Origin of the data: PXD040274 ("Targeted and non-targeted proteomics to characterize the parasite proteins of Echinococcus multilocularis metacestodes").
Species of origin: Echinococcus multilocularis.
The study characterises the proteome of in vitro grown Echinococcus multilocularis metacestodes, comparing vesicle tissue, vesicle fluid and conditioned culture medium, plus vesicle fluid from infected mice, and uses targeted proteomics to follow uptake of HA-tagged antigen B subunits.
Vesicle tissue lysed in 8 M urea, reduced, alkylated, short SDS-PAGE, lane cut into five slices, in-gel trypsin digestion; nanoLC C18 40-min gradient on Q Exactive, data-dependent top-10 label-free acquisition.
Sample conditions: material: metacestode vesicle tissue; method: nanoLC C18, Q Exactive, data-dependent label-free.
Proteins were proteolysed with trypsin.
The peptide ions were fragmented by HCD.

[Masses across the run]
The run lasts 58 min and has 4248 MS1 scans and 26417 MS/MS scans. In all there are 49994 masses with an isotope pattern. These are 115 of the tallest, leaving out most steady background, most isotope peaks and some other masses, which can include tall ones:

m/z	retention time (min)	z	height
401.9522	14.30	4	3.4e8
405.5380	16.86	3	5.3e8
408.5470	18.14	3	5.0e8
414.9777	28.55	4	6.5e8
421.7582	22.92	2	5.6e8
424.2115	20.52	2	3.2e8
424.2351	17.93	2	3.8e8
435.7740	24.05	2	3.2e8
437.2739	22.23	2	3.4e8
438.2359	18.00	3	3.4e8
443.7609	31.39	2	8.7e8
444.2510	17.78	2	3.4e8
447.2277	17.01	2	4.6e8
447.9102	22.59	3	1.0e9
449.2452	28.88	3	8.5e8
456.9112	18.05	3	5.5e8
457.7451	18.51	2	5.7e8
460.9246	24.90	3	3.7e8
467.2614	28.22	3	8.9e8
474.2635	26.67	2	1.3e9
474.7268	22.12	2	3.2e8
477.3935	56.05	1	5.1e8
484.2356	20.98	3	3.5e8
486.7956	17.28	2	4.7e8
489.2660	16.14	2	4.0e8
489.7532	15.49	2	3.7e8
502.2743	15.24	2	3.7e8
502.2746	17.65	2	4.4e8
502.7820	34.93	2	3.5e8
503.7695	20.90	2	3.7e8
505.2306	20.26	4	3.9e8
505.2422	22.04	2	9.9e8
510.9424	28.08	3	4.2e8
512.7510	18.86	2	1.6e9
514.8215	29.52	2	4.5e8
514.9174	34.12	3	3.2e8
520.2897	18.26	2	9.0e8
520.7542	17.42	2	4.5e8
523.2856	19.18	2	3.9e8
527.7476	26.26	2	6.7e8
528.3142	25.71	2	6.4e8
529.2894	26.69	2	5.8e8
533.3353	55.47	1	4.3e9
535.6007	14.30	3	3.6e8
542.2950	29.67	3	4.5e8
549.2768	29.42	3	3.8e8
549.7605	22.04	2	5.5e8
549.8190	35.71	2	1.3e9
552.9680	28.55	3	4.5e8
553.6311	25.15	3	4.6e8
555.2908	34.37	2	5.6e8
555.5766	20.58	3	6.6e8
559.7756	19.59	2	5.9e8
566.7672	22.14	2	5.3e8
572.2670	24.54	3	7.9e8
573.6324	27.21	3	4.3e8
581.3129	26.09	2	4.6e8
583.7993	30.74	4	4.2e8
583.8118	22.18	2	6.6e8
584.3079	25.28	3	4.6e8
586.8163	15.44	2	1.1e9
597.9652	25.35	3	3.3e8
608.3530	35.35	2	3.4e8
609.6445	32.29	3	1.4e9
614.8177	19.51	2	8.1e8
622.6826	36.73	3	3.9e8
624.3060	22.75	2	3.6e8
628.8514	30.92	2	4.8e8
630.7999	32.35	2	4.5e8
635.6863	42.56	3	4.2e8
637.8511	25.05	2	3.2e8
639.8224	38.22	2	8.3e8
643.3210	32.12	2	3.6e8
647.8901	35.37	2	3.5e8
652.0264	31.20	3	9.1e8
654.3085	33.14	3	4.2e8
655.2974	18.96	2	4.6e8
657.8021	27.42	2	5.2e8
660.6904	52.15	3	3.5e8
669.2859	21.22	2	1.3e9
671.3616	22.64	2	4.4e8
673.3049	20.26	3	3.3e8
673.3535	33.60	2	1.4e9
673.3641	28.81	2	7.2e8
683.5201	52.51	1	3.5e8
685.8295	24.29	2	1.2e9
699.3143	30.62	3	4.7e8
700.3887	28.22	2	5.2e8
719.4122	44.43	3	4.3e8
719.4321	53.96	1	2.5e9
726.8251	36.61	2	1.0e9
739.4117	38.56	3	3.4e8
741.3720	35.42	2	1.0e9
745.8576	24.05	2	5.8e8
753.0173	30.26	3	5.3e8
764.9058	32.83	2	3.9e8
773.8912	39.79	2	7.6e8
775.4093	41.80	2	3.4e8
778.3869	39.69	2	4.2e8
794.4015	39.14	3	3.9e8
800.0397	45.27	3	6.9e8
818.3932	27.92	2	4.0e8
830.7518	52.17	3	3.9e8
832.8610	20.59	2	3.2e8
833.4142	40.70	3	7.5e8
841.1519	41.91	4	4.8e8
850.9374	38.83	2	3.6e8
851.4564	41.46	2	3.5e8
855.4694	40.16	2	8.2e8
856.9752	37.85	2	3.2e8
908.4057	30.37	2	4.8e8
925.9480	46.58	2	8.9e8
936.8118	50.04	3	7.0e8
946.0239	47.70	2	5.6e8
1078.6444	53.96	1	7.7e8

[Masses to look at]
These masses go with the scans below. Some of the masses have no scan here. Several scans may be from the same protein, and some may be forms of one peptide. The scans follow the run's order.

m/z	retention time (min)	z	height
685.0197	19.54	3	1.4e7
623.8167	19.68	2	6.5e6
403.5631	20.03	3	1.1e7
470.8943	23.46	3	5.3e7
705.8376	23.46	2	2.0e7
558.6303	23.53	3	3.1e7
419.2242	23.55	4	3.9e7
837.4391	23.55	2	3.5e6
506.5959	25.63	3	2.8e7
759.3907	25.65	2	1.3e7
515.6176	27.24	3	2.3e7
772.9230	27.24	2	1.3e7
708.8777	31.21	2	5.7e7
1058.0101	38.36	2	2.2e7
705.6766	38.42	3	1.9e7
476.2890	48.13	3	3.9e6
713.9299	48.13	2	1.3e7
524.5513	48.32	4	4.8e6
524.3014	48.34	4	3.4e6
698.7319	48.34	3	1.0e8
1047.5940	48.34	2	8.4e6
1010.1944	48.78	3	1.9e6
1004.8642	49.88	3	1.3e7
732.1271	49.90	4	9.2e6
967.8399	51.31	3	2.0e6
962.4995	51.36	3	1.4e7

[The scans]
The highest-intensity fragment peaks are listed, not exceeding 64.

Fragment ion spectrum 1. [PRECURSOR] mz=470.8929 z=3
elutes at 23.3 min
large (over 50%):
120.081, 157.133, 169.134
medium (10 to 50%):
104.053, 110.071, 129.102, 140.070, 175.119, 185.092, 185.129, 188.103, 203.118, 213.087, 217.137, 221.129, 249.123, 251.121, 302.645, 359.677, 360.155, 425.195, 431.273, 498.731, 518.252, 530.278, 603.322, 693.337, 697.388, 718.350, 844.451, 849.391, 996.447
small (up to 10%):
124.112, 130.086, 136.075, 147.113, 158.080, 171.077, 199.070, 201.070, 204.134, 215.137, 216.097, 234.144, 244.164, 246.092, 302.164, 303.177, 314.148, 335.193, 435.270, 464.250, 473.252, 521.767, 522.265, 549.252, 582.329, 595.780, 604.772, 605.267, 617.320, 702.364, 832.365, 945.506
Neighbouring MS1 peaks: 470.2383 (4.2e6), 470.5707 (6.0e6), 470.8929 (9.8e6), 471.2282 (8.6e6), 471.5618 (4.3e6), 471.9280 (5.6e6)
Ions assigned: 175.119 = y1 | 303.177 = y2 | 431.273 = y3 | 603.322 = y5 | 302.164 = y5^2 | 718.350 = y6 | 359.677 = y6^2 | 849.391 = y7 | 425.195 = y7^2 | 996.447 = y8 | 498.731 = y8^2 | 549.252 = y9^2 | 185.129 = b2 | 693.337 = b6 | 832.365 = y7-NH3 | 604.772 = y10-H2O^2 | 605.267 = y10-NH3^2 | 157.133 = a2 | 221.129 = internal-TF-CO | 249.123 = internal-TF | 104.053 = imm M | 120.081 = imm F
Best match: ALETFMDGDKQR - high
Protein: Major vault protein (EmuJ_000142500, M5A7J4)

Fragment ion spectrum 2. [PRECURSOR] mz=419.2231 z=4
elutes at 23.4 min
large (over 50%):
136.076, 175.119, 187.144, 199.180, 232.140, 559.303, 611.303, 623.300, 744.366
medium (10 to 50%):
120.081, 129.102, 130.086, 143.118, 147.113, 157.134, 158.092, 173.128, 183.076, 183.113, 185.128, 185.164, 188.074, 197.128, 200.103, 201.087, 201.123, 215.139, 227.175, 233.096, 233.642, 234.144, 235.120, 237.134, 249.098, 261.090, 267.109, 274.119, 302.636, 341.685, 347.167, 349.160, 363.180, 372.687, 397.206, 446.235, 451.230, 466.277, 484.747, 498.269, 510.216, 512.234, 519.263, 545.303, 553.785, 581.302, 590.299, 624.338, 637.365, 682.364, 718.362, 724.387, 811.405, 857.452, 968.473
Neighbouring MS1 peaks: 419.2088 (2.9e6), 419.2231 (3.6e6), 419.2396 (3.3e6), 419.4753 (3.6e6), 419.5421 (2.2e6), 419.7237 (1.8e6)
Ions assigned: 175.119 = y1 | 466.277 = y3 | 233.642 = y3^2 | 581.302 = y4 | 744.366 = y5 | 372.687 = y5^2 | 857.452 = y6 | 197.128 = b2 | 519.263 = b5 | 158.092 = y1-NH3 | 484.747 = y7-NH3^2 | 349.160 = internal-PHN | 136.076 = imm Y
Best match: VPHNAVAQIYDYKR - high
Protein: Major vault protein (EmuJ_000142500, M5A7J4)
Probably mixed in: LLVDYSK (2+), giving 147.113 = y1 | 227.175 = b2 | 234.144 = y2 | 397.206 = y3 | 512.234 = y4 | 611.303 = y5 | 724.387 = y6

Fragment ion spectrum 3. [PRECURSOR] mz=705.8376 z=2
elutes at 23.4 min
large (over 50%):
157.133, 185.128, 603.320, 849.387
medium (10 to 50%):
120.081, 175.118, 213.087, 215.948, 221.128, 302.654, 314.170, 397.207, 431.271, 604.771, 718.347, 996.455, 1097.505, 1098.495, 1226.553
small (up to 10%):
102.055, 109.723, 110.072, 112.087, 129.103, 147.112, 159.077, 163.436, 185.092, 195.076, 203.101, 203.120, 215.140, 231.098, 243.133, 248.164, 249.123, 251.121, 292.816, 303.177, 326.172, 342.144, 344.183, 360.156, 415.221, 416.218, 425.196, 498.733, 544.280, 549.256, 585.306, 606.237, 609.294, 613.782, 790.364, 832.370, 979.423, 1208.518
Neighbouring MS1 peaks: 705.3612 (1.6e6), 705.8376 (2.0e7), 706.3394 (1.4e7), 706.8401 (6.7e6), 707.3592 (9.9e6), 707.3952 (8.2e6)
Same neutral mass as scan 1, in a different charge state and at about the same time. The peaks in common include that scan's y3, y5, y6, y7, y7^2, y8, y8^2 and y9^2.
Ions assigned: 175.118 = y1 | 303.177 = y2 | 431.271 = y3 | 603.320 = y5 | 718.347 = y6 | 849.387 = y7 | 425.196 = y7^2 | 996.455 = y8 | 498.733 = y8^2 | 1097.505 = y9 | 549.256 = y9^2 | 1226.553 = y10 | 613.782 = y10^2 | 185.128 = b2 | 314.170 = b3 | 415.221 = b4 | 585.306 = y5-H2O | 832.370 = y7-NH3 | 979.423 = y8-NH3 | 604.771 = y10-H2O^2 | 397.207 = b4-H2O | 544.280 = b5-H2O | 157.133 = a2 | 203.101 = internal-ET-CO | 213.087 = internal-ET-H2O | 215.140 = internal-LE-CO | 221.128 = internal-TF-CO | 231.098 = internal-ET | 243.133 = internal-LE | 249.123 = internal-TF | 326.172 = internal-LET-H2O | 344.183 = internal-LET | 102.055 = imm E | 112.087 = imm R-NH3 | 120.081 = imm F
Best match: ALETFMDGDKQR - high
Protein: Major vault protein (EmuJ_000142500, M5A7J4)

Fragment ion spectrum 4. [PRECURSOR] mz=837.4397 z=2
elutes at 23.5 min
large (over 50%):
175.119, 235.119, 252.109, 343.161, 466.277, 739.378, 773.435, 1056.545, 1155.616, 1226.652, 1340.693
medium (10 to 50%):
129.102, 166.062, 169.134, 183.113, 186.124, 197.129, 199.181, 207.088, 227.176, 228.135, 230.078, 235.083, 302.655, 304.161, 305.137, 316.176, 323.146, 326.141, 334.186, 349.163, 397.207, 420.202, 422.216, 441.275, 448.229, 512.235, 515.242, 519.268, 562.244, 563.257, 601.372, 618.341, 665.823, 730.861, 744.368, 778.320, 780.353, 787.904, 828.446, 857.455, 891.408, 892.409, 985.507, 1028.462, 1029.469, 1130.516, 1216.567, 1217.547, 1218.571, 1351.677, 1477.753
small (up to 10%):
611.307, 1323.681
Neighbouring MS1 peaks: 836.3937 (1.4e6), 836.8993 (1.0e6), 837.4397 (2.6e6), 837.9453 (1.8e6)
Same neutral mass as scan 2, at another charge and at about the same time. Shared peaks include scan 2's b2, b5, y1, y3, y5 and y6.
Ions assigned: 175.119 = y1 | 466.277 = y3 | 744.368 = y5 | 857.455 = y6 | 985.507 = y7 | 1056.545 = y8 | 1155.616 = y9 | 1226.652 = y10 | 1340.693 = y11 | 1477.753 = y12 | 739.378 = y12^2 | 787.904 = y13^2 | 197.129 = b2 | 334.186 = b3 | 448.229 = b4 | 519.268 = b5 | 618.341 = b6 | 1323.681 = y11-NH3 | 730.861 = y12-NH3^2 | 316.176 = b3-H2O | 169.134 = a2 | 235.119 = internal-PH | 252.109 = internal-HN | 323.146 = internal-HNA | 349.163 = internal-PHN | 422.216 = internal-HNAV
Best match: VPHNAVAQIYDYKR - high
Protein: Major vault protein (EmuJ_000142500, M5A7J4)
Probably mixed in: LNDLSTHLTDEEER (2+), giving 228.135 = b2 | 304.161 = y2 | 343.161 = b3 | 562.244 = y4 | 778.320 = y6 | 891.408 = y7 | 1028.462 = y8

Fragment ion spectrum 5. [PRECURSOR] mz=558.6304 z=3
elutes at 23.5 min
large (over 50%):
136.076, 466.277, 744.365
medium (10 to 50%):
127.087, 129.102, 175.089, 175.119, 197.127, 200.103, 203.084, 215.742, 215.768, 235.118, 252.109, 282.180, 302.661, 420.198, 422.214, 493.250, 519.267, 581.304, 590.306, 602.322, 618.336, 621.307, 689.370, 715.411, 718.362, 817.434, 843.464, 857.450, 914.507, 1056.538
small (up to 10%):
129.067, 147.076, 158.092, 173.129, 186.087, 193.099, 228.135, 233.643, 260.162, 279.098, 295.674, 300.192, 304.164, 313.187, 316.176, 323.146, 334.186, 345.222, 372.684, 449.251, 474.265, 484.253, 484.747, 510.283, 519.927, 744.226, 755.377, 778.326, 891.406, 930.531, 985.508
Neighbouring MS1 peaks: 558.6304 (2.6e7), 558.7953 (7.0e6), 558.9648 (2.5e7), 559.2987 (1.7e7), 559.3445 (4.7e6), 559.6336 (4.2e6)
The same neutral mass as scan 4, at another charge and at about the same time. The peaks in common include that scan's b5, b6, y1, y3, y5, y6, y7 and y8.
Ions assigned: 175.119 = y1 | 466.277 = y3 | 233.643 = y3^2 | 581.304 = y4 | 744.365 = y5 | 372.684 = y5^2 | 857.450 = y6 | 985.508 = y7 | 493.250 = y7^2 | 1056.538 = y8 | 197.127 = b2 | 334.186 = b3 | 519.267 = b5 | 618.336 = b6 | 689.370 = b7 | 817.434 = b8 | 158.092 = y1-NH3 | 449.251 = y3-NH3 | 484.253 = y7-H2O^2 | 484.747 = y7-NH3^2 | 316.176 = b3-H2O | 186.087 = internal-NA | 200.103 = internal-AQ | 235.118 = internal-PH | 252.109 = internal-HN | 279.098 = internal-YD | 313.187 = internal-AQI | 323.146 = internal-HNA | 420.198 = internal-PHNA | 422.214 = internal-HNAV | 590.306 = internal-PHNAVA | 136.076 = imm Y
Best match: VPHNAVAQIYDYKR - high
Protein: Major vault protein (EmuJ_000142500, M5A7J4)

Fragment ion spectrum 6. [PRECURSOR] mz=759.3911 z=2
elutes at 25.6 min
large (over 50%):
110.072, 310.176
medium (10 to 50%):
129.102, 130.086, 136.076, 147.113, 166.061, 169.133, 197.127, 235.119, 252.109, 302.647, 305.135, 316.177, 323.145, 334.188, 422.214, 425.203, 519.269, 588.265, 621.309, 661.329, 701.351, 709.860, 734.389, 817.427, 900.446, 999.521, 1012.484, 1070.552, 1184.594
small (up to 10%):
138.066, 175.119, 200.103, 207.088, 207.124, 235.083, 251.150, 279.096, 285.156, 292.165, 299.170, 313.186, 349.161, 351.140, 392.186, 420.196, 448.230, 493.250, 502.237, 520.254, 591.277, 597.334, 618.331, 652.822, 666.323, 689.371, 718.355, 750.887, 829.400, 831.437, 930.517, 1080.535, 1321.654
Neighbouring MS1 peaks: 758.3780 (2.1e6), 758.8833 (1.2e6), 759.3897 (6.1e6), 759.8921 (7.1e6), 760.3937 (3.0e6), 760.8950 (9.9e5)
Against scan 2, this peptide measures about 156.10 Da lighter. Shared peaks include that scan's b2 and b5. Moved by the same mass: that scan's y3 to 310.176 (y2 here), y4 to 425.203 (y3 here), y5 to 588.265 (y4 here), y6 to 701.351 (y5 here).
Ions assigned: 147.113 = y1 | 310.176 = y2 | 425.203 = y3 | 588.265 = y4 | 701.351 = y5 | 829.400 = y6 | 900.446 = y7 | 999.521 = y8 | 1070.552 = y9 | 1184.594 = y10 | 1321.654 = y11 | 661.329 = y11^2 | 709.860 = y12^2 | 197.127 = b2 | 334.188 = b3 | 448.230 = b4 | 519.269 = b5 | 618.331 = b6 | 689.371 = b7 | 817.427 = b8 | 930.517 = b9 | 129.102 = y1-H2O | 130.086 = y1-NH3 | 292.165 = y2-H2O | 652.822 = y11-NH3^2 | 316.177 = b3-H2O | 502.237 = b5-NH3 | 169.133 = a2 | 200.103 = internal-AQ | 207.124 = internal-PH-CO | 235.119 = internal-PH | 252.109 = internal-HN | 279.096 = internal-YD | 285.156 = internal-NAV | 299.170 = internal-VAQ | 313.186 = internal-AQI | 323.145 = internal-HNA | 349.161 = internal-PHN | 420.196 = internal-PHNA | 422.214 = internal-HNAV | 110.072 = imm H | 136.076 = imm Y
Best match: VPHNAVAQIYDYK - high
Protein: Major vault protein (EmuJ_000142500, M5A7J4)

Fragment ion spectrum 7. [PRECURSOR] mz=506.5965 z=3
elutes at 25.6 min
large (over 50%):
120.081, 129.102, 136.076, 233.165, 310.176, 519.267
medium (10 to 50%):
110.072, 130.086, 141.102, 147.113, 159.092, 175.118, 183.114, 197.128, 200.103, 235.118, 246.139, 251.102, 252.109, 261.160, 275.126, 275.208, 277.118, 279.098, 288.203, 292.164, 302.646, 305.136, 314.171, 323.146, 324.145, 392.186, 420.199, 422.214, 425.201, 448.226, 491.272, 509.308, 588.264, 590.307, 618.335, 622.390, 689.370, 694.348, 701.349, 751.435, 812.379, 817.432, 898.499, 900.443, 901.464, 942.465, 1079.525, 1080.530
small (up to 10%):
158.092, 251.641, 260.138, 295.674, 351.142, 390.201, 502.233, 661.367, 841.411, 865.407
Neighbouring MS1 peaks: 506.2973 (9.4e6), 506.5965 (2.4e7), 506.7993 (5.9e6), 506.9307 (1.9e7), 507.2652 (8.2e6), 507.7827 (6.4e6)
The same neutral mass as scan 6, in a different charge state and at about the same time. Shared peaks include that scan's b7, b8, y1, y2, y3, y4, y5 and y7.
Ions assigned: 147.113 = y1 | 310.176 = y2 | 425.201 = y3 | 588.264 = y4 | 701.349 = y5 | 900.443 = y7 | 197.128 = b2 | 448.226 = b4 | 519.267 = b5 | 260.138 = b5^2 | 618.335 = b6 | 689.370 = b7 | 817.432 = b8 | 129.102 = y1-H2O | 130.086 = y1-NH3 | 292.164 = y2-H2O | 812.379 = y6-NH3 | 491.272 = a5 | 323.146 = internal-HNA | 420.199 = internal-PHNA | 422.214 = internal-HNAV | 590.307 = internal-PHNAVA | 110.072 = imm H | 136.076 = imm Y
Best match: VPHNAVAQIYDYK - high
Protein: Major vault protein (EmuJ_000142500, M5A7J4)

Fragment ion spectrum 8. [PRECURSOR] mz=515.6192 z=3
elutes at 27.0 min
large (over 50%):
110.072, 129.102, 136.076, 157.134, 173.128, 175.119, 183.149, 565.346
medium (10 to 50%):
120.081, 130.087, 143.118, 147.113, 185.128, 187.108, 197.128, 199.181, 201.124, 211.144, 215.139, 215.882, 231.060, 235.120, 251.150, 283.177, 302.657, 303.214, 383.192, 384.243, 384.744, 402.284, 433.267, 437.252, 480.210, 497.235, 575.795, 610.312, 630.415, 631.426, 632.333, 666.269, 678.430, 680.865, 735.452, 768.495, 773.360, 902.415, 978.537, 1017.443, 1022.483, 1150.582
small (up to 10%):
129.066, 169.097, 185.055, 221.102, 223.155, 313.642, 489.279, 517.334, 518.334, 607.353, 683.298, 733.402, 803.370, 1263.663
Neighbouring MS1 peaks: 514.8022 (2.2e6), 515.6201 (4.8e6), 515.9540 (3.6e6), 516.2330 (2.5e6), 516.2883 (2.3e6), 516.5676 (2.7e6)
Ions assigned: none made
Best match: unidentified

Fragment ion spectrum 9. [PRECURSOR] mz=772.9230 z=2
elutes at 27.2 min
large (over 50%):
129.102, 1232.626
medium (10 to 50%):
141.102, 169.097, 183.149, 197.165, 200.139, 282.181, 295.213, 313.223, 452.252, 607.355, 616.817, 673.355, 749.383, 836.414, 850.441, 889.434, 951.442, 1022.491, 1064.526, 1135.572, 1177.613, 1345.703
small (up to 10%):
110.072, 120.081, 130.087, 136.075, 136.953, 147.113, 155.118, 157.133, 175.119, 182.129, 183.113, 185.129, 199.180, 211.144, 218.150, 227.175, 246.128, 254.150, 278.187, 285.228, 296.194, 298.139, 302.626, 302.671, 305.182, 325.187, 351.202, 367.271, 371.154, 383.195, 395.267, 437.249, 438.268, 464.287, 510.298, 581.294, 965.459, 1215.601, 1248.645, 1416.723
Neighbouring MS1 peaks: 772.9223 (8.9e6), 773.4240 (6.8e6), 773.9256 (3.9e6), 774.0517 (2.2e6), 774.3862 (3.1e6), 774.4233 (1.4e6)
Ions assigned: 175.119 = y1 | 437.249 = y3 | 607.355 = y5 | 850.441 = y7 | 965.459 = y8 | 1022.491 = y9 | 1135.572 = y10 | 1232.626 = y11 | 616.817 = y11^2 | 1345.703 = y12 | 673.355 = y12^2 | 200.139 = b2 | 313.223 = b3 | 1215.601 = y11-NH3 | 182.129 = b2-H2O | 183.113 = b2-NH3 | 295.213 = b3-H2O | 296.194 = b3-NH3 | 285.228 = a3 | 282.181 = internal-AIP | 383.195 = internal-PLGD | 395.267 = internal-AIPL | 136.075 = imm Y
Best match: KAIPLGDNEGIYVR - high
Protein: Major vault protein (EmuJ_000142500, M5A7J4)

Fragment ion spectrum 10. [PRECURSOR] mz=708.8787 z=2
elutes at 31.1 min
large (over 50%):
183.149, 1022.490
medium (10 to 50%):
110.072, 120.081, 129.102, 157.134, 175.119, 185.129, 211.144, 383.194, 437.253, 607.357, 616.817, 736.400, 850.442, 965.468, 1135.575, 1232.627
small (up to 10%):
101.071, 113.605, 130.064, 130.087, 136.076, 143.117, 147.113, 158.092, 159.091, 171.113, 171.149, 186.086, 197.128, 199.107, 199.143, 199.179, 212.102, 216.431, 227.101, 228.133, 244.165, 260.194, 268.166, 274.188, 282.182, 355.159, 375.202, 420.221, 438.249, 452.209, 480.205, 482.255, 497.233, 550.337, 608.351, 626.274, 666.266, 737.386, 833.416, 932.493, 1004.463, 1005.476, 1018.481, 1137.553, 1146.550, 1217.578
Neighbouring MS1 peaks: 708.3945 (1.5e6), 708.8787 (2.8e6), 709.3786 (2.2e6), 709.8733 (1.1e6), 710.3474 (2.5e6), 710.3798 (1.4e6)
Relative to scan 9, the neutral mass is about 128.09 Da lighter. Recurring here: that scan's y3, y5, y7, y8, y9, y10, y11 and y11^2. Moved by the same mass: that scan's b3 to 185.129 (b2 here).
Ions assigned: 175.119 = y1 | 274.188 = y2 | 437.253 = y3 | 550.337 = y4 | 607.357 = y5 | 736.400 = y6 | 850.442 = y7 | 965.468 = y8 | 1022.490 = y9 | 1135.575 = y10 | 1232.627 = y11 | 616.817 = y11^2 | 185.129 = b2 | 282.182 = b3 | 158.092 = y1-NH3 | 420.221 = y3-NH3 | 833.416 = y7-NH3 | 157.134 = a2 | 143.117 = internal-LG-CO | 171.113 = internal-LG | 183.149 = internal-IP-CO | 211.144 = internal-IP | 268.166 = internal-PLG | 383.194 = internal-PLGD | 497.233 = internal-PLGDN | 626.274 = internal-PLGDNE | 136.076 = imm Y
Best match: AIPLGDNEGIYVR - high
Protein: Major vault protein (EmuJ_000142500, M5A7J4)

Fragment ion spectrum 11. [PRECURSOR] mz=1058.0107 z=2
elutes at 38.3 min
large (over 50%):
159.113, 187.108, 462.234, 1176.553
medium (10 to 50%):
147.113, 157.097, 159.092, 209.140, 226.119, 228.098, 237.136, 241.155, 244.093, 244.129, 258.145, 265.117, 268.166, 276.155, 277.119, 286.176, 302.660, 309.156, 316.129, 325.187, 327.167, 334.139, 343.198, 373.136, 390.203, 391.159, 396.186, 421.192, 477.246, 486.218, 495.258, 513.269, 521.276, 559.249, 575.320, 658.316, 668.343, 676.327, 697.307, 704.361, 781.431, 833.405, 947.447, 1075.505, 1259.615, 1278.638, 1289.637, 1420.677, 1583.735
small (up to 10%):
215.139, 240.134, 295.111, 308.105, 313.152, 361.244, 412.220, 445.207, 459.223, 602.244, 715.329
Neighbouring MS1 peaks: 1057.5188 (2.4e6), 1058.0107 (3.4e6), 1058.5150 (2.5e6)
Ions assigned: 147.113 = y1 | 276.155 = y2 | 462.234 = y3 | 575.320 = y4 | 704.361 = y5 | 833.405 = y6 | 947.447 = y7 | 1075.505 = y8 | 1176.553 = y9 | 1289.637 = y10 | 1420.677 = y11 | 1583.735 = y12 | 187.108 = b2 | 286.176 = b3 | 343.198 = b4 | 258.145 = y2-H2O | 445.207 = y3-NH3 | 268.166 = b3-H2O | 325.187 = b4-H2O | 412.220 = b5-H2O | 513.269 = b6-H2O | 676.327 = b7-H2O | 159.113 = a2 | 157.097 = internal-VG | 215.139 = internal-LT | 226.119 = internal-VGS-H2O | 244.093 = internal-NE | 244.129 = internal-VGS | 265.117 = internal-TY | 295.111 = internal-YM | 316.129 = internal-WE | 373.136 = internal-NEE | 486.218 = internal-NEEL | 159.092 = imm W
Best match: SVVGSTYMLTQNEELWEK picked at isotope +1 - high
Protein: Major vault protein (EmuJ_000142500, M5A7J4)

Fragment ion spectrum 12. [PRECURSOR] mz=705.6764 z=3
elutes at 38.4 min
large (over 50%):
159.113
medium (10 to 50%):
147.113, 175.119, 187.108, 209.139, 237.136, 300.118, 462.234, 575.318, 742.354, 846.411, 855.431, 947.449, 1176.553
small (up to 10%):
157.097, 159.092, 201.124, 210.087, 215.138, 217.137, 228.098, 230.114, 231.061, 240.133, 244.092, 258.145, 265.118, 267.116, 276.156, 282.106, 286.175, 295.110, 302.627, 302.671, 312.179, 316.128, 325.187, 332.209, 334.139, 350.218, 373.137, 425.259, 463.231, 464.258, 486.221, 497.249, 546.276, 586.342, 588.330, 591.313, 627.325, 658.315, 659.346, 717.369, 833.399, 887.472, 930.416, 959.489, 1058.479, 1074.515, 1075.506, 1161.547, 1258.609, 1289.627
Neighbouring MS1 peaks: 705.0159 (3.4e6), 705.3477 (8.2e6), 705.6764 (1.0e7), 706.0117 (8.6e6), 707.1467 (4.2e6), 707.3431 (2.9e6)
Ions assigned: 147.113 = y1 | 276.156 = y2 | 462.234 = y3 | 575.318 = y4 | 833.399 = y6 | 947.449 = y7 | 1075.506 = y8 | 1176.553 = y9 | 1289.627 = y10 | 187.108 = b2 | 286.175 = b3 | 258.145 = y2-H2O | 930.416 = y7-NH3 | 1058.479 = y8-NH3 | 325.187 = b4-H2O | 159.113 = a2 | 157.097 = internal-VG | 215.138 = internal-LT | 230.114 = internal-TQ | 244.092 = internal-NE | 265.118 = internal-TY | 267.116 = internal-YM-CO | 295.110 = internal-YM | 316.128 = internal-WE | 373.137 = internal-NEE | 486.221 = internal-NEEL | 159.092 = imm W
Best match: SVVGSTYMLTQNEELWEK picked at isotope +1 - high
Protein: Major vault protein (EmuJ_000142500, M5A7J4)

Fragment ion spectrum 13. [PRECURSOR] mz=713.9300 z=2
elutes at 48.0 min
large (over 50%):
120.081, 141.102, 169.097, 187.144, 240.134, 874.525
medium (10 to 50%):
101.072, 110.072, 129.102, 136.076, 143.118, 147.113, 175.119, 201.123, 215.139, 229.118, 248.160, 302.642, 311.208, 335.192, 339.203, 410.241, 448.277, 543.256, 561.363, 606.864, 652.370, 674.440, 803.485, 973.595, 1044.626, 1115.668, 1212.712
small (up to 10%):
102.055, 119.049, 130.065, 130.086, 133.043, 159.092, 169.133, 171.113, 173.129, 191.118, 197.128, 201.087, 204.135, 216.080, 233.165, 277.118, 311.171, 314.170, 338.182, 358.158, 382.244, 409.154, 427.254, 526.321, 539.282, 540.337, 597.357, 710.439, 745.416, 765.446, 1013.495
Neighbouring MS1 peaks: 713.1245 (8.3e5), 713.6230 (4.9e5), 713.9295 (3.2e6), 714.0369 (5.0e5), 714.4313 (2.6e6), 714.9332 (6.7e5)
Ions assigned: 147.113 = y1 | 248.160 = y2 | 335.192 = y3 | 448.277 = y4 | 561.363 = y5 | 674.440 = y6 | 803.485 = y7 | 874.525 = y8 | 973.595 = y9 | 1044.626 = y10 | 1115.668 = y11 | 1212.712 = y12 | 606.864 = y12^2 | 215.139 = b2 | 129.102 = y1-H2O | 130.086 = y1-NH3 | 197.128 = b2-H2O | 187.144 = a2 | 240.134 = internal-PAA | 314.170 = internal-AEL | 339.203 = internal-PAAV | 410.241 = internal-PAAVA | 427.254 = internal-AELL | 539.282 = internal-PAAVAE | 102.055 = imm E
Best match: TLPAAVAELLLSTK - high
Protein: Major vault protein (EmuJ_000142500, M5A7J4)

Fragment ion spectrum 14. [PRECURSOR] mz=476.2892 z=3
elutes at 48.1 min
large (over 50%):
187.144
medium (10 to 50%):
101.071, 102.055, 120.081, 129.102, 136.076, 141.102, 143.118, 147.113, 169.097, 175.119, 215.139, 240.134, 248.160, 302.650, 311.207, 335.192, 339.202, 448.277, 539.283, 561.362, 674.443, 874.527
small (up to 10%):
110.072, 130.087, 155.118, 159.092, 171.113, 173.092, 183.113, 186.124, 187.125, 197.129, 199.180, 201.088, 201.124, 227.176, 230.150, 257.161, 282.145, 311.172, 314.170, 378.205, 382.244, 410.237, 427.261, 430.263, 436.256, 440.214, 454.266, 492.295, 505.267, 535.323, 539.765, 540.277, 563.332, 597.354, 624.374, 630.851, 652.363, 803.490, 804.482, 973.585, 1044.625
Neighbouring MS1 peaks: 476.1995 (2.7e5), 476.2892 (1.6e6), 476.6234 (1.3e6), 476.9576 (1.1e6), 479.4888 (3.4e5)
Same neutral mass as scan 13, in a different charge state and at about the same time. Shared peaks include scan 13's y3, y4, y5, y6, y7, y8, y9 and y10.
Ions assigned: 147.113 = y1 | 248.160 = y2 | 335.192 = y3 | 448.277 = y4 | 561.362 = y5 | 674.443 = y6 | 803.490 = y7 | 874.527 = y8 | 973.585 = y9 | 1044.625 = y10 | 215.139 = b2 | 454.266 = b5 | 624.374 = b7 | 129.102 = y1-H2O | 130.087 = y1-NH3 | 230.150 = y2-H2O | 159.092 = y3-H2O^2 | 430.263 = y4-H2O | 197.129 = b2-H2O | 436.256 = b5-H2O | 535.323 = b6-H2O | 187.144 = a2 | 141.102 = internal-PA-CO | 143.118 = internal-AV-CO | 169.097 = internal-PA | 171.113 = internal-AV | 173.092 = internal-AE-CO | 183.113 = internal-LS-H2O | 199.180 = internal-LL-CO | 201.088 = internal-AE | 201.124 = internal-LS | 227.176 = internal-LL | 240.134 = internal-PAA | 314.170 = internal-AEL | 339.202 = internal-PAAV | 410.237 = internal-PAAVA | 539.283 = internal-PAAVAE | 102.055 = imm E
Best match: TLPAAVAELLLSTK - high
Protein: Major vault protein (EmuJ_000142500, M5A7J4)

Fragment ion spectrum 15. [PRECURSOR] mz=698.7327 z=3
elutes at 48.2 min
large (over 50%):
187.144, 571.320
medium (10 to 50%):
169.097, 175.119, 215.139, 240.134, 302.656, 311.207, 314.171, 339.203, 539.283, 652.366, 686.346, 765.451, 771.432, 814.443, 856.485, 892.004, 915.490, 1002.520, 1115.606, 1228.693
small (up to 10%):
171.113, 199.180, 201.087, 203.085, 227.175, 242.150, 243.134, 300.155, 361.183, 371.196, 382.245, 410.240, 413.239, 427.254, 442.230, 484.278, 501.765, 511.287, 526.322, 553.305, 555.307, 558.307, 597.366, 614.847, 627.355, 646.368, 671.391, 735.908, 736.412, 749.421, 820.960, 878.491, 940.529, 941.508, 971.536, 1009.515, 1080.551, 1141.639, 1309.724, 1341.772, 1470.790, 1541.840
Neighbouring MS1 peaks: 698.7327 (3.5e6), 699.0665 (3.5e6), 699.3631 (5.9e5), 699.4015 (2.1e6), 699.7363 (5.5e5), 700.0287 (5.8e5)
Against scan 14, this peptide measures about 667.33 Da heavier. The peaks in common include that scan's b2. Shifted by that mass: that scan's y1 to 814.443 (y7 here), y2 to 915.490 (y8 here), y3 to 1002.520 (y9 here), y4 to 1115.606 (y10 here), y5 to 1228.693 (y11 here).
Ions assigned: 175.119 = y1 | 361.183 = y3 | 571.320 = y5 | 686.346 = y6 | 814.443 = y7 | 915.490 = y8 | 1002.520 = y9 | 501.765 = y9^2 | 1115.606 = y10 | 558.307 = y10^2 | 1228.693 = y11 | 614.847 = y11^2 | 1341.772 = y12 | 671.391 = y12^2 | 735.908 = y13^2 | 1541.840 = y14 | 771.432 = y14^2 | 820.960 = y15^2 | 856.485 = y16^2 | 892.004 = y17^2 | 940.529 = y18^2 | 627.355 = y18^3 | 215.139 = b2 | 553.305 = y5-H2O | 187.144 = a2 | 169.097 = internal-PA | 171.113 = internal-AV | 199.180 = internal-LL-CO | 201.087 = internal-AE | 227.175 = internal-LL | 240.134 = internal-PAA | 242.150 = internal-AAV | 243.134 = internal-EL | 300.155 = internal-VAE | 314.171 = internal-AEL | 339.203 = internal-PAAV | 371.196 = internal-AVAE | 410.240 = internal-PAAVA | 413.239 = internal-VAEL | 427.254 = internal-AELL | 442.230 = internal-TKDP | 539.283 = internal-PAAVAE | 736.412 = y13^2 isotope
Best match: TLPAAVAELLLSTKDPLADR - high
Protein: Major vault protein (EmuJ_000142500, M5A7J4)

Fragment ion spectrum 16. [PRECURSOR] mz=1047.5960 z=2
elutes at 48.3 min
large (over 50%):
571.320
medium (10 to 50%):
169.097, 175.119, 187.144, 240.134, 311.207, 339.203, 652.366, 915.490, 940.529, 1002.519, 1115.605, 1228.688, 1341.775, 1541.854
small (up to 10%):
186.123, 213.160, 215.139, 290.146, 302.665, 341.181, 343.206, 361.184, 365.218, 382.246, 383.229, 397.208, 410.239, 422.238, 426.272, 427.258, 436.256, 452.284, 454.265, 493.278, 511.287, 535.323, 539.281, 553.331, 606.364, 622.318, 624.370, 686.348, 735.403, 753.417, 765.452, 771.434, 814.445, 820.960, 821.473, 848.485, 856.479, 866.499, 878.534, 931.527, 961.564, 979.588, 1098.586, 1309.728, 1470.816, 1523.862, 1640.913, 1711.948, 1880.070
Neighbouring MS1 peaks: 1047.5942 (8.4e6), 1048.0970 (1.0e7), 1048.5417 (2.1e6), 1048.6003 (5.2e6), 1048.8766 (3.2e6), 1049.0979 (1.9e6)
Same neutral mass as scan 15, at another charge and at about the same time. Recurring here: scan 15's y10, y11, y12, y14, y14^2, y15^2, y16^2 and y18^2.
Ions assigned: 175.119 = y1 | 290.146 = y2 | 361.184 = y3 | 571.320 = y5 | 686.348 = y6 | 814.445 = y7 | 915.490 = y8 | 1002.519 = y9 | 1115.605 = y10 | 1228.688 = y11 | 1341.775 = y12 | 1470.816 = y13 | 1541.854 = y14 | 771.434 = y14^2 | 1640.913 = y15 | 820.960 = y15^2 | 1711.948 = y16 | 856.479 = y16^2 | 1880.070 = y18 | 940.529 = y18^2 | 215.139 = b2 | 383.229 = b4 | 454.265 = b5 | 553.331 = b6 | 624.370 = b7 | 753.417 = b8 | 866.499 = b9 | 979.588 = b10 | 1523.862 = b15 | 1098.586 = y10-NH3 | 931.527 = y18-H2O^2 | 365.218 = b4-H2O | 436.256 = b5-H2O | 535.323 = b6-H2O | 606.364 = b7-H2O | 735.403 = b8-H2O | 848.485 = b9-H2O | 961.564 = b10-H2O | 187.144 = a2 | 426.272 = a5 | 169.097 = internal-PA | 240.134 = internal-PAA | 339.203 = internal-PAAV | 341.181 = internal-KDP | 397.208 = internal-DPLA | 410.239 = internal-PAAVA | 427.258 = internal-AELL | 539.281 = internal-PAAVAE
Best match: TLPAAVAELLLSTKDPLADR - high
Protein: Major vault protein (EmuJ_000142500, M5A7J4)

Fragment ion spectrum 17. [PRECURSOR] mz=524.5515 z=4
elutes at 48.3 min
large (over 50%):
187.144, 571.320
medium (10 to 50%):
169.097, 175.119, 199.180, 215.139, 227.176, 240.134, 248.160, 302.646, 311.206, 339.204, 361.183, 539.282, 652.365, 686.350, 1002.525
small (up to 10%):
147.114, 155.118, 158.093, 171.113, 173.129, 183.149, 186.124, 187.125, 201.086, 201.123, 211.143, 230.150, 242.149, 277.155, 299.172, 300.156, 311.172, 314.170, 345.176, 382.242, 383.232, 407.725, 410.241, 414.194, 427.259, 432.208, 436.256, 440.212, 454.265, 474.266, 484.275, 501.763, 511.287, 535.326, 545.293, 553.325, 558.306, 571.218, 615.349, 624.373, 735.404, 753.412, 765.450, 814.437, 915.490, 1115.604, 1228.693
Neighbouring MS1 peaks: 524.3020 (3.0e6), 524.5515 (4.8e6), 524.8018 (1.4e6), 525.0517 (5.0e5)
Ions assigned: 175.119 = y1 | 361.183 = y3 | 474.266 = y4 | 571.320 = y5 | 686.350 = y6 | 814.437 = y7 | 407.725 = y7^2 | 915.490 = y8 | 1002.525 = y9 | 501.763 = y9^2 | 1115.604 = y10 | 558.306 = y10^2 | 1228.693 = y11 | 410.241 = y11^3 | 215.139 = b2 | 383.232 = b4 | 454.265 = b5 | 624.373 = b7 | 753.412 = b8 | 158.093 = y1-NH3 | 277.155 = y5-H2O^2 | 436.256 = b5-H2O | 535.326 = b6-H2O | 735.404 = b8-H2O | 187.144 = a2 | 169.097 = internal-PA | 171.113 = internal-AV | 173.129 = internal-LS-CO | 183.149 = internal-LP-CO | 199.180 = internal-LL-CO | 201.086 = internal-AE | 201.123 = internal-LS | 211.143 = internal-LP | 227.176 = internal-LL | 230.150 = internal-TK | 240.134 = internal-PAA | 242.149 = internal-AAV | 300.156 = internal-VAE | 314.170 = internal-AEL | 339.204 = internal-PAAV | 345.176 = internal-TKD | 427.259 = internal-AELL | 432.208 = internal-STKD | 539.282 = internal-PAAVAE
Best match: TLPAAVAELLLSTKDPLADR picked at isotope +1 - high
Protein: Major vault protein (EmuJ_000142500, M5A7J4)

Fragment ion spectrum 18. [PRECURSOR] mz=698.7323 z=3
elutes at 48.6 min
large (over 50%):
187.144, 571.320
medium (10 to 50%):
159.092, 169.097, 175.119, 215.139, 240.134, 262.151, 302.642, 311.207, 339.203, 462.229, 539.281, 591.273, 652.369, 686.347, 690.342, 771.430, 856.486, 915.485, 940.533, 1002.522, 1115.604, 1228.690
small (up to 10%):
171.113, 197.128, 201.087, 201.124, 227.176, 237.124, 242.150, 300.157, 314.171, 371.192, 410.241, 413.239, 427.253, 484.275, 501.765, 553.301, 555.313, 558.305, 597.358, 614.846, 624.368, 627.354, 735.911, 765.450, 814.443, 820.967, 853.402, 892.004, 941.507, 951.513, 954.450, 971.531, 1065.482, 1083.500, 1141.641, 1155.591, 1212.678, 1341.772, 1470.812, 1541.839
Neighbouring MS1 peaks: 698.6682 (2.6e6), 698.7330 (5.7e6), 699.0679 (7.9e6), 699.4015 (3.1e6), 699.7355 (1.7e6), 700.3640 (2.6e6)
The same precursor as scan 15 and at about the same time. Shared peaks include that scan's y13^2, y14, y14^2, y15^2, y16^2, y17^2, y18^2 and y18^3.
Ions assigned: 175.119 = y1 | 571.320 = y5 | 686.347 = y6 | 814.443 = y7 | 915.485 = y8 | 1002.522 = y9 | 501.765 = y9^2 | 1115.604 = y10 | 558.305 = y10^2 | 1228.690 = y11 | 614.846 = y11^2 | 1341.772 = y12 | 1470.812 = y13 | 735.911 = y13^2 | 1541.839 = y14 | 771.430 = y14^2 | 820.967 = y15^2 | 856.486 = y16^2 | 892.004 = y17^2 | 940.533 = y18^2 | 627.354 = y18^3 | 215.139 = b2 | 624.368 = b7 | 197.128 = b2-H2O | 187.144 = a2 | 169.097 = internal-PA | 171.113 = internal-AV | 201.087 = internal-AE | 201.124 = internal-LS | 227.176 = internal-LL | 240.134 = internal-PAA | 242.150 = internal-AAV | 300.157 = internal-VAE | 314.171 = internal-AEL | 339.203 = internal-PAAV | 371.192 = internal-AVAE | 410.241 = internal-PAAVA | 413.239 = internal-VAEL | 427.253 = internal-AELL | 539.281 = internal-PAAVAE
Best match: TLPAAVAELLLSTKDPLADR - high
Protein: Major vault protein (EmuJ_000142500, M5A7J4)

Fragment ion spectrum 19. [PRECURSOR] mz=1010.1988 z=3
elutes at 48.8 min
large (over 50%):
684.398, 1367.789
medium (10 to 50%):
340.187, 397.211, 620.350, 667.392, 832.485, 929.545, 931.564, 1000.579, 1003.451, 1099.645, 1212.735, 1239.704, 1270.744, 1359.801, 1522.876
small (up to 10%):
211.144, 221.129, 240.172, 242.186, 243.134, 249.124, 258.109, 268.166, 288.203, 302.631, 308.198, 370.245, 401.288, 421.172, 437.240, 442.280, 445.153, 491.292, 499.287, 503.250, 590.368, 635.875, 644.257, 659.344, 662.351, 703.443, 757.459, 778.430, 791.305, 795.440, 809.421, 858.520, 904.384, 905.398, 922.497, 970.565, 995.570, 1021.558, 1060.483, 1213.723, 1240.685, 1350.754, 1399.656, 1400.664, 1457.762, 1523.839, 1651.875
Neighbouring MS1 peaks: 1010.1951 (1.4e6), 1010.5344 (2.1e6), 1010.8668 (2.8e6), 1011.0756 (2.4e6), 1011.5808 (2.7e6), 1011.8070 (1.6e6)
Ions assigned: 491.292 = y4 | 590.368 = y5 | 703.443 = y6 | 832.485 = y7 | 931.564 = y8 | 1270.744 = y11 | 635.875 = y11^2 | 1367.789 = y12 | 684.398 = y12^2 | 644.257 = b6 | 791.305 = b7 | 904.384 = b8 | 1003.451 = b9 | 1060.483 = b10 | 1399.656 = b13 | 1350.754 = y12-NH3 | 211.144 = internal-PL | 243.134 = internal-LE | 258.109 = internal-AGE | 268.166 = internal-GPL | 308.198 = internal-PPI | 340.187 = internal-PLE | 397.211 = internal-GPLE | 437.240 = internal-PPIE | 503.250 = internal-PLEY | 1400.664 = b13 isotope
Best match: AAGEEWM[+15.9949]LVGPLEYVPPIEVEIVSTRK - high
Protein: Major vault protein (EmuJ_000142500, M5A7J4)
Probably mixed in: LKQEYFLVAATIQDIIR (2+), giving 242.186 = b2 | 288.203 = y2 | 370.245 = b3 | 401.288 = y3 | 499.287 = b4 | 662.351 = b5 | 757.459 = y6 | 809.421 = b6 | 922.497 = b7 | 929.545 = y8 | 1000.579 = y9 | 1099.645 = y10 | 1212.735 = y11 | 1359.801 = y12

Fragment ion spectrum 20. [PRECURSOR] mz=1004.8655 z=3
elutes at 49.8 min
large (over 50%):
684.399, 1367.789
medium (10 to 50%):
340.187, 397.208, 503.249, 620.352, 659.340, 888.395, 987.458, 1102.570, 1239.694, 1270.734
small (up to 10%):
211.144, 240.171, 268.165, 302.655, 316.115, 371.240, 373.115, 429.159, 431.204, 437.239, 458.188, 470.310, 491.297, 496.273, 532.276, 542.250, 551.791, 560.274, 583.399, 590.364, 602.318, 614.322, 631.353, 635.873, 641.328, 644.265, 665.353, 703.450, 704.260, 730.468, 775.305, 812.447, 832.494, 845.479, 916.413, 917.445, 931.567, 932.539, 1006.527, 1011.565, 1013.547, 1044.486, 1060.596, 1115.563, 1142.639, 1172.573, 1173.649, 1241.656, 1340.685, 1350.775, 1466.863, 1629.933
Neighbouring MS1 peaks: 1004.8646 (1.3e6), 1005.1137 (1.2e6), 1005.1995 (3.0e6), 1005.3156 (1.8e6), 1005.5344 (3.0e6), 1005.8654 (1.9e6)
Relative to scan 19, the neutral mass is about 16.00 Da lighter. Shared peaks include that scan's y5, y6, y7, y8, y11, y11^2, y12 and y12^2. Moved by the same mass: that scan's b7 to 775.305, b8 to 888.395, b9 to 987.458, b10 to 1044.486.
Ions assigned: 491.297 = y4 | 590.364 = y5 | 703.450 = y6 | 832.494 = y7 | 931.567 = y8 | 1060.596 = y9 | 1270.734 = y11 | 635.873 = y11^2 | 1367.789 = y12 | 684.399 = y12^2 | 1466.863 = y13 | 1629.933 = y14 | 1013.547 = y18^2 | 458.188 = b5 | 644.265 = b6 | 775.305 = b7 | 888.395 = b8 | 987.458 = b9 | 1044.486 = b10 | 1350.775 = y12-NH3 | 211.144 = internal-PL | 268.165 = internal-GPL | 316.115 = internal-GEE | 340.187 = internal-PLE | 397.208 = internal-GPLE | 437.239 = internal-PPIE | 503.249 = internal-PLEY | 602.318 = internal-PLEYV | 665.353 = internal-PPIEVE
Best match: AAGEEWMLVGPLEYVPPIEVEIVSTRK - high
Protein: Major vault protein (EmuJ_000142500, M5A7J4)

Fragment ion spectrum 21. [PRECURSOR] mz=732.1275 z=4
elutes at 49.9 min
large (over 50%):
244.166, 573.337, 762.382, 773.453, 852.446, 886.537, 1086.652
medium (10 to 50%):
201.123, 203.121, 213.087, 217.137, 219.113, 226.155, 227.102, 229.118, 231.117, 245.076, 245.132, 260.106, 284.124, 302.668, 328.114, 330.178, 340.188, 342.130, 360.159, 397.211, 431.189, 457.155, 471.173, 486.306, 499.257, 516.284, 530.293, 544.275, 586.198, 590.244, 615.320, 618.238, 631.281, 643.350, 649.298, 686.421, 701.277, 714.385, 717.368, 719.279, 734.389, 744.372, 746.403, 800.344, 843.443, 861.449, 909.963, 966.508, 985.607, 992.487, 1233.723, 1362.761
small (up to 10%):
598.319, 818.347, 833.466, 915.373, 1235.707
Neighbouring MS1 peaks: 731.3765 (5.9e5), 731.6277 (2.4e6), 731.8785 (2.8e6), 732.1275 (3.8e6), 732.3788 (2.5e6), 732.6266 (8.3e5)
Ions assigned: 244.166 = y2 | 486.306 = y5 | 573.337 = y6 | 686.421 = y7 | 773.453 = y8 | 886.537 = y9 | 985.607 = y10 | 1086.652 = y11 | 1233.723 = y12 | 1362.761 = y13 | 746.403 = y14^2 | 852.446 = y16^2 | 909.963 = y17^2 | 966.508 = y18^2 | 219.113 = b2 | 649.298 = b6 | 762.382 = b7 | 861.449 = b8 | 992.487 = b9 | 226.155 = y2-H2O | 631.281 = b6-H2O | 744.372 = b7-H2O | 843.443 = b8-H2O | 734.389 = a7 | 201.123 = internal-TV | 203.121 = internal-VM-CO | 213.087 = internal-DP | 217.137 = internal-ML-CO | 227.102 = internal-PE | 229.118 = internal-LD | 231.117 = internal-VM | 245.076 = internal-DE | 245.132 = internal-ML | 284.124 = internal-GPE | 328.114 = internal-DPD | 330.178 = internal-SGGK | 340.188 = internal-PEL | 342.130 = internal-PDE | 360.159 = internal-MLD | 397.211 = internal-GPEL | 457.155 = internal-DPDE | 471.173 = internal-PDEE | 618.238 = internal-PDEEF
Best match: FAFGPELVMLDPDEEFTVLSLSGGKPK picked at isotope +2 - high
Protein: Major vault protein (EmuJ_000142500, M5A7J4)

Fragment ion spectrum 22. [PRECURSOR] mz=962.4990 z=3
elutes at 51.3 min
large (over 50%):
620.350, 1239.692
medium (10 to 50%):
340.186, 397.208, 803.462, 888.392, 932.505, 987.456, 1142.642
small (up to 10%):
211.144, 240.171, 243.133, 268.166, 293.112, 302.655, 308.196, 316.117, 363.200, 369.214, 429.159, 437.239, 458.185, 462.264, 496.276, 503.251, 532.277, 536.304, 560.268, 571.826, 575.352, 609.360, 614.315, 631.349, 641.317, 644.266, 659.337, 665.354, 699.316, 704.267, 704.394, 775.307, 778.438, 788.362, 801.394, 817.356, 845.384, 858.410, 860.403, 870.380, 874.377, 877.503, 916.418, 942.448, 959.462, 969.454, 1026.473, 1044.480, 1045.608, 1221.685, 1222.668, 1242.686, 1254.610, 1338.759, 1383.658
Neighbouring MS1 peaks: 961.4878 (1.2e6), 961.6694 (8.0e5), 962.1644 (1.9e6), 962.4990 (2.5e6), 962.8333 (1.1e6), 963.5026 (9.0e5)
Ions assigned: 363.200 = y3 | 462.264 = y4 | 575.352 = y5 | 704.394 = y6 | 803.462 = y7 | 932.505 = y8 | 1142.642 = y10 | 571.826 = y10^2 | 1239.692 = y11 | 620.350 = y11^2 | 1338.759 = y12 | 458.185 = b5 | 644.266 = b6 | 775.307 = b7 | 888.392 = b8 | 987.456 = b9 | 1044.480 = b10 | 1254.610 = b12 | 1383.658 = b13 | 1221.685 = y11-H2O | 1222.668 = y11-NH3 | 870.380 = b8-H2O | 969.454 = b9-H2O | 1026.473 = b10-H2O | 959.462 = a9 | 211.144 = internal-PL | 243.133 = internal-LE | 268.166 = internal-GPL | 293.112 = internal-EY | 308.196 = internal-PPI | 340.186 = internal-PLE | 397.208 = internal-GPLE | 437.239 = internal-PPIE | 503.251 = internal-PLEY | 536.304 = internal-PPIEV | 665.354 = internal-PPIEVE
Best match: AAGEEWMLVGPLEYVPPIEVEIVSTR picked at isotope +1 - high
Protein: Major vault protein (EmuJ_000142500, M5A7J4)

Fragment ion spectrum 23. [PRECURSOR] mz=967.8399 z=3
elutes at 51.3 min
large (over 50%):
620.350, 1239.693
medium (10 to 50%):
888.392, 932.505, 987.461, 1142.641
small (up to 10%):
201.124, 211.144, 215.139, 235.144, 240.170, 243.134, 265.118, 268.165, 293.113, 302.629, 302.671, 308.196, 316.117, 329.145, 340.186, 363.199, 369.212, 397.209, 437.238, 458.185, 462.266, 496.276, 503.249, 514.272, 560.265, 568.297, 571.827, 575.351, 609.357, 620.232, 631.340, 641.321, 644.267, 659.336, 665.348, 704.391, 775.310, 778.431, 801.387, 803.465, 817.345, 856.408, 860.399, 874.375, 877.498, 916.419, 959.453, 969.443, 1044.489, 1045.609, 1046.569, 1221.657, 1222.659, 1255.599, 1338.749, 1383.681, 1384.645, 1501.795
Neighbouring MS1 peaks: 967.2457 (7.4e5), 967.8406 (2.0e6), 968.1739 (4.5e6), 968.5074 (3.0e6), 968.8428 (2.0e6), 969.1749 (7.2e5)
Ions assigned: 363.199 = y3 | 462.266 = y4 | 575.351 = y5 | 704.391 = y6 | 803.465 = y7 | 932.505 = y8 | 1142.641 = y10 | 571.827 = y10^2 | 1239.693 = y11 | 620.350 = y11^2 | 1338.749 = y12 | 329.145 = b4 | 458.185 = b5 | 644.267 = b6 | 775.310 = b7 | 888.392 = b8 | 987.461 = b9 | 1044.489 = b10 | 1222.659 = y11-NH3 | 969.443 = b9-H2O | 860.399 = a8 | 211.144 = internal-PI | 215.139 = internal-LE-CO | 243.134 = internal-LE | 265.118 = internal-EY-CO | 293.113 = internal-EY | 308.196 = internal-PPI | 340.186 = internal-PIE | 437.238 = internal-PPIE | 568.297 = internal-PIEVE | 665.348 = internal-PPIEVE
Best match: AAGEEWMLVGP[+15.9949]LEYVPPIEVEIVSTR picked at isotope +1 - fairly high
Protein: Major vault protein (EmuJ_000142500, M5A7J4)

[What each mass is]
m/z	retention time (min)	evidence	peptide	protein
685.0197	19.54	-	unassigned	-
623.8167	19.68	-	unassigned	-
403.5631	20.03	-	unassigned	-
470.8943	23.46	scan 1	ALETFMDGDKQR	Major vault protein (M5A7J4)
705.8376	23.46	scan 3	ALETFMDGDKQR	Major vault protein (M5A7J4)
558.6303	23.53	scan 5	VPHNAVAQIYDYKR	Major vault protein (M5A7J4)
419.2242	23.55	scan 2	VPHNAVAQIYDYKR	Major vault protein (M5A7J4)
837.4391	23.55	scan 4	VPHNAVAQIYDYKR	Major vault protein (M5A7J4)
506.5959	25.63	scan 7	VPHNAVAQIYDYK	Major vault protein (M5A7J4)
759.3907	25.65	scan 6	VPHNAVAQIYDYK	Major vault protein (M5A7J4)
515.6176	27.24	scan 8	unassigned	-
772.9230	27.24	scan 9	KAIPLGDNEGIYVR	Major vault protein (M5A7J4)
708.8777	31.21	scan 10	AIPLGDNEGIYVR	Major vault protein (M5A7J4)
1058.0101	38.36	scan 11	SVVGSTYMLTQNEELWEK picked at isotope +1	Major vault protein (M5A7J4)
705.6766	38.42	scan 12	SVVGSTYMLTQNEELWEK picked at isotope +1	Major vault protein (M5A7J4)
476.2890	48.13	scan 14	TLPAAVAELLLSTK	Major vault protein (M5A7J4)
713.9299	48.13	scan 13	TLPAAVAELLLSTK	Major vault protein (M5A7J4)
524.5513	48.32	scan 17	TLPAAVAELLLSTKDPLADR picked at isotope +1	Major vault protein (M5A7J4)
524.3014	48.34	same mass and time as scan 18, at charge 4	TLPAAVAELLLSTKDPLADR	Major vault protein (M5A7J4)
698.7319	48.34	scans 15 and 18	TLPAAVAELLLSTKDPLADR	Major vault protein (M5A7J4)
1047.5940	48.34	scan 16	TLPAAVAELLLSTKDPLADR	Major vault protein (M5A7J4)
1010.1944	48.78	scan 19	AAGEEWM[+15.9949]LVGPLEYVPPIEVEIVSTRK	Major vault protein (M5A7J4)
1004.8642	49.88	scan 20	AAGEEWMLVGPLEYVPPIEVEIVSTRK	Major vault protein (M5A7J4)
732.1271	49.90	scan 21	FAFGPELVMLDPDEEFTVLSLSGGKPK picked at isotope +2	Major vault protein (M5A7J4)
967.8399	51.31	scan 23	AAGEEWMLVGP[+15.9949]LEYVPPIEVEIVSTR picked at isotope +1	Major vault protein (M5A7J4)
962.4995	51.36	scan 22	AAGEEWMLVGPLEYVPPIEVEIVSTR picked at isotope +1	Major vault protein (M5A7J4)

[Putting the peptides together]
- Scans 1, 2, 3, 4, 5, 6, 7, 9, 10, 11, 12, 13, 14, 15, 16, 17, 18, 19, 20, 21, 22 and 23: 11 peptides of Major vault protein (EmuJ_000142500, M5A7J4). These scans cover residues 339-390, 399-436, 469-482 and 487-513 of its 869 residues.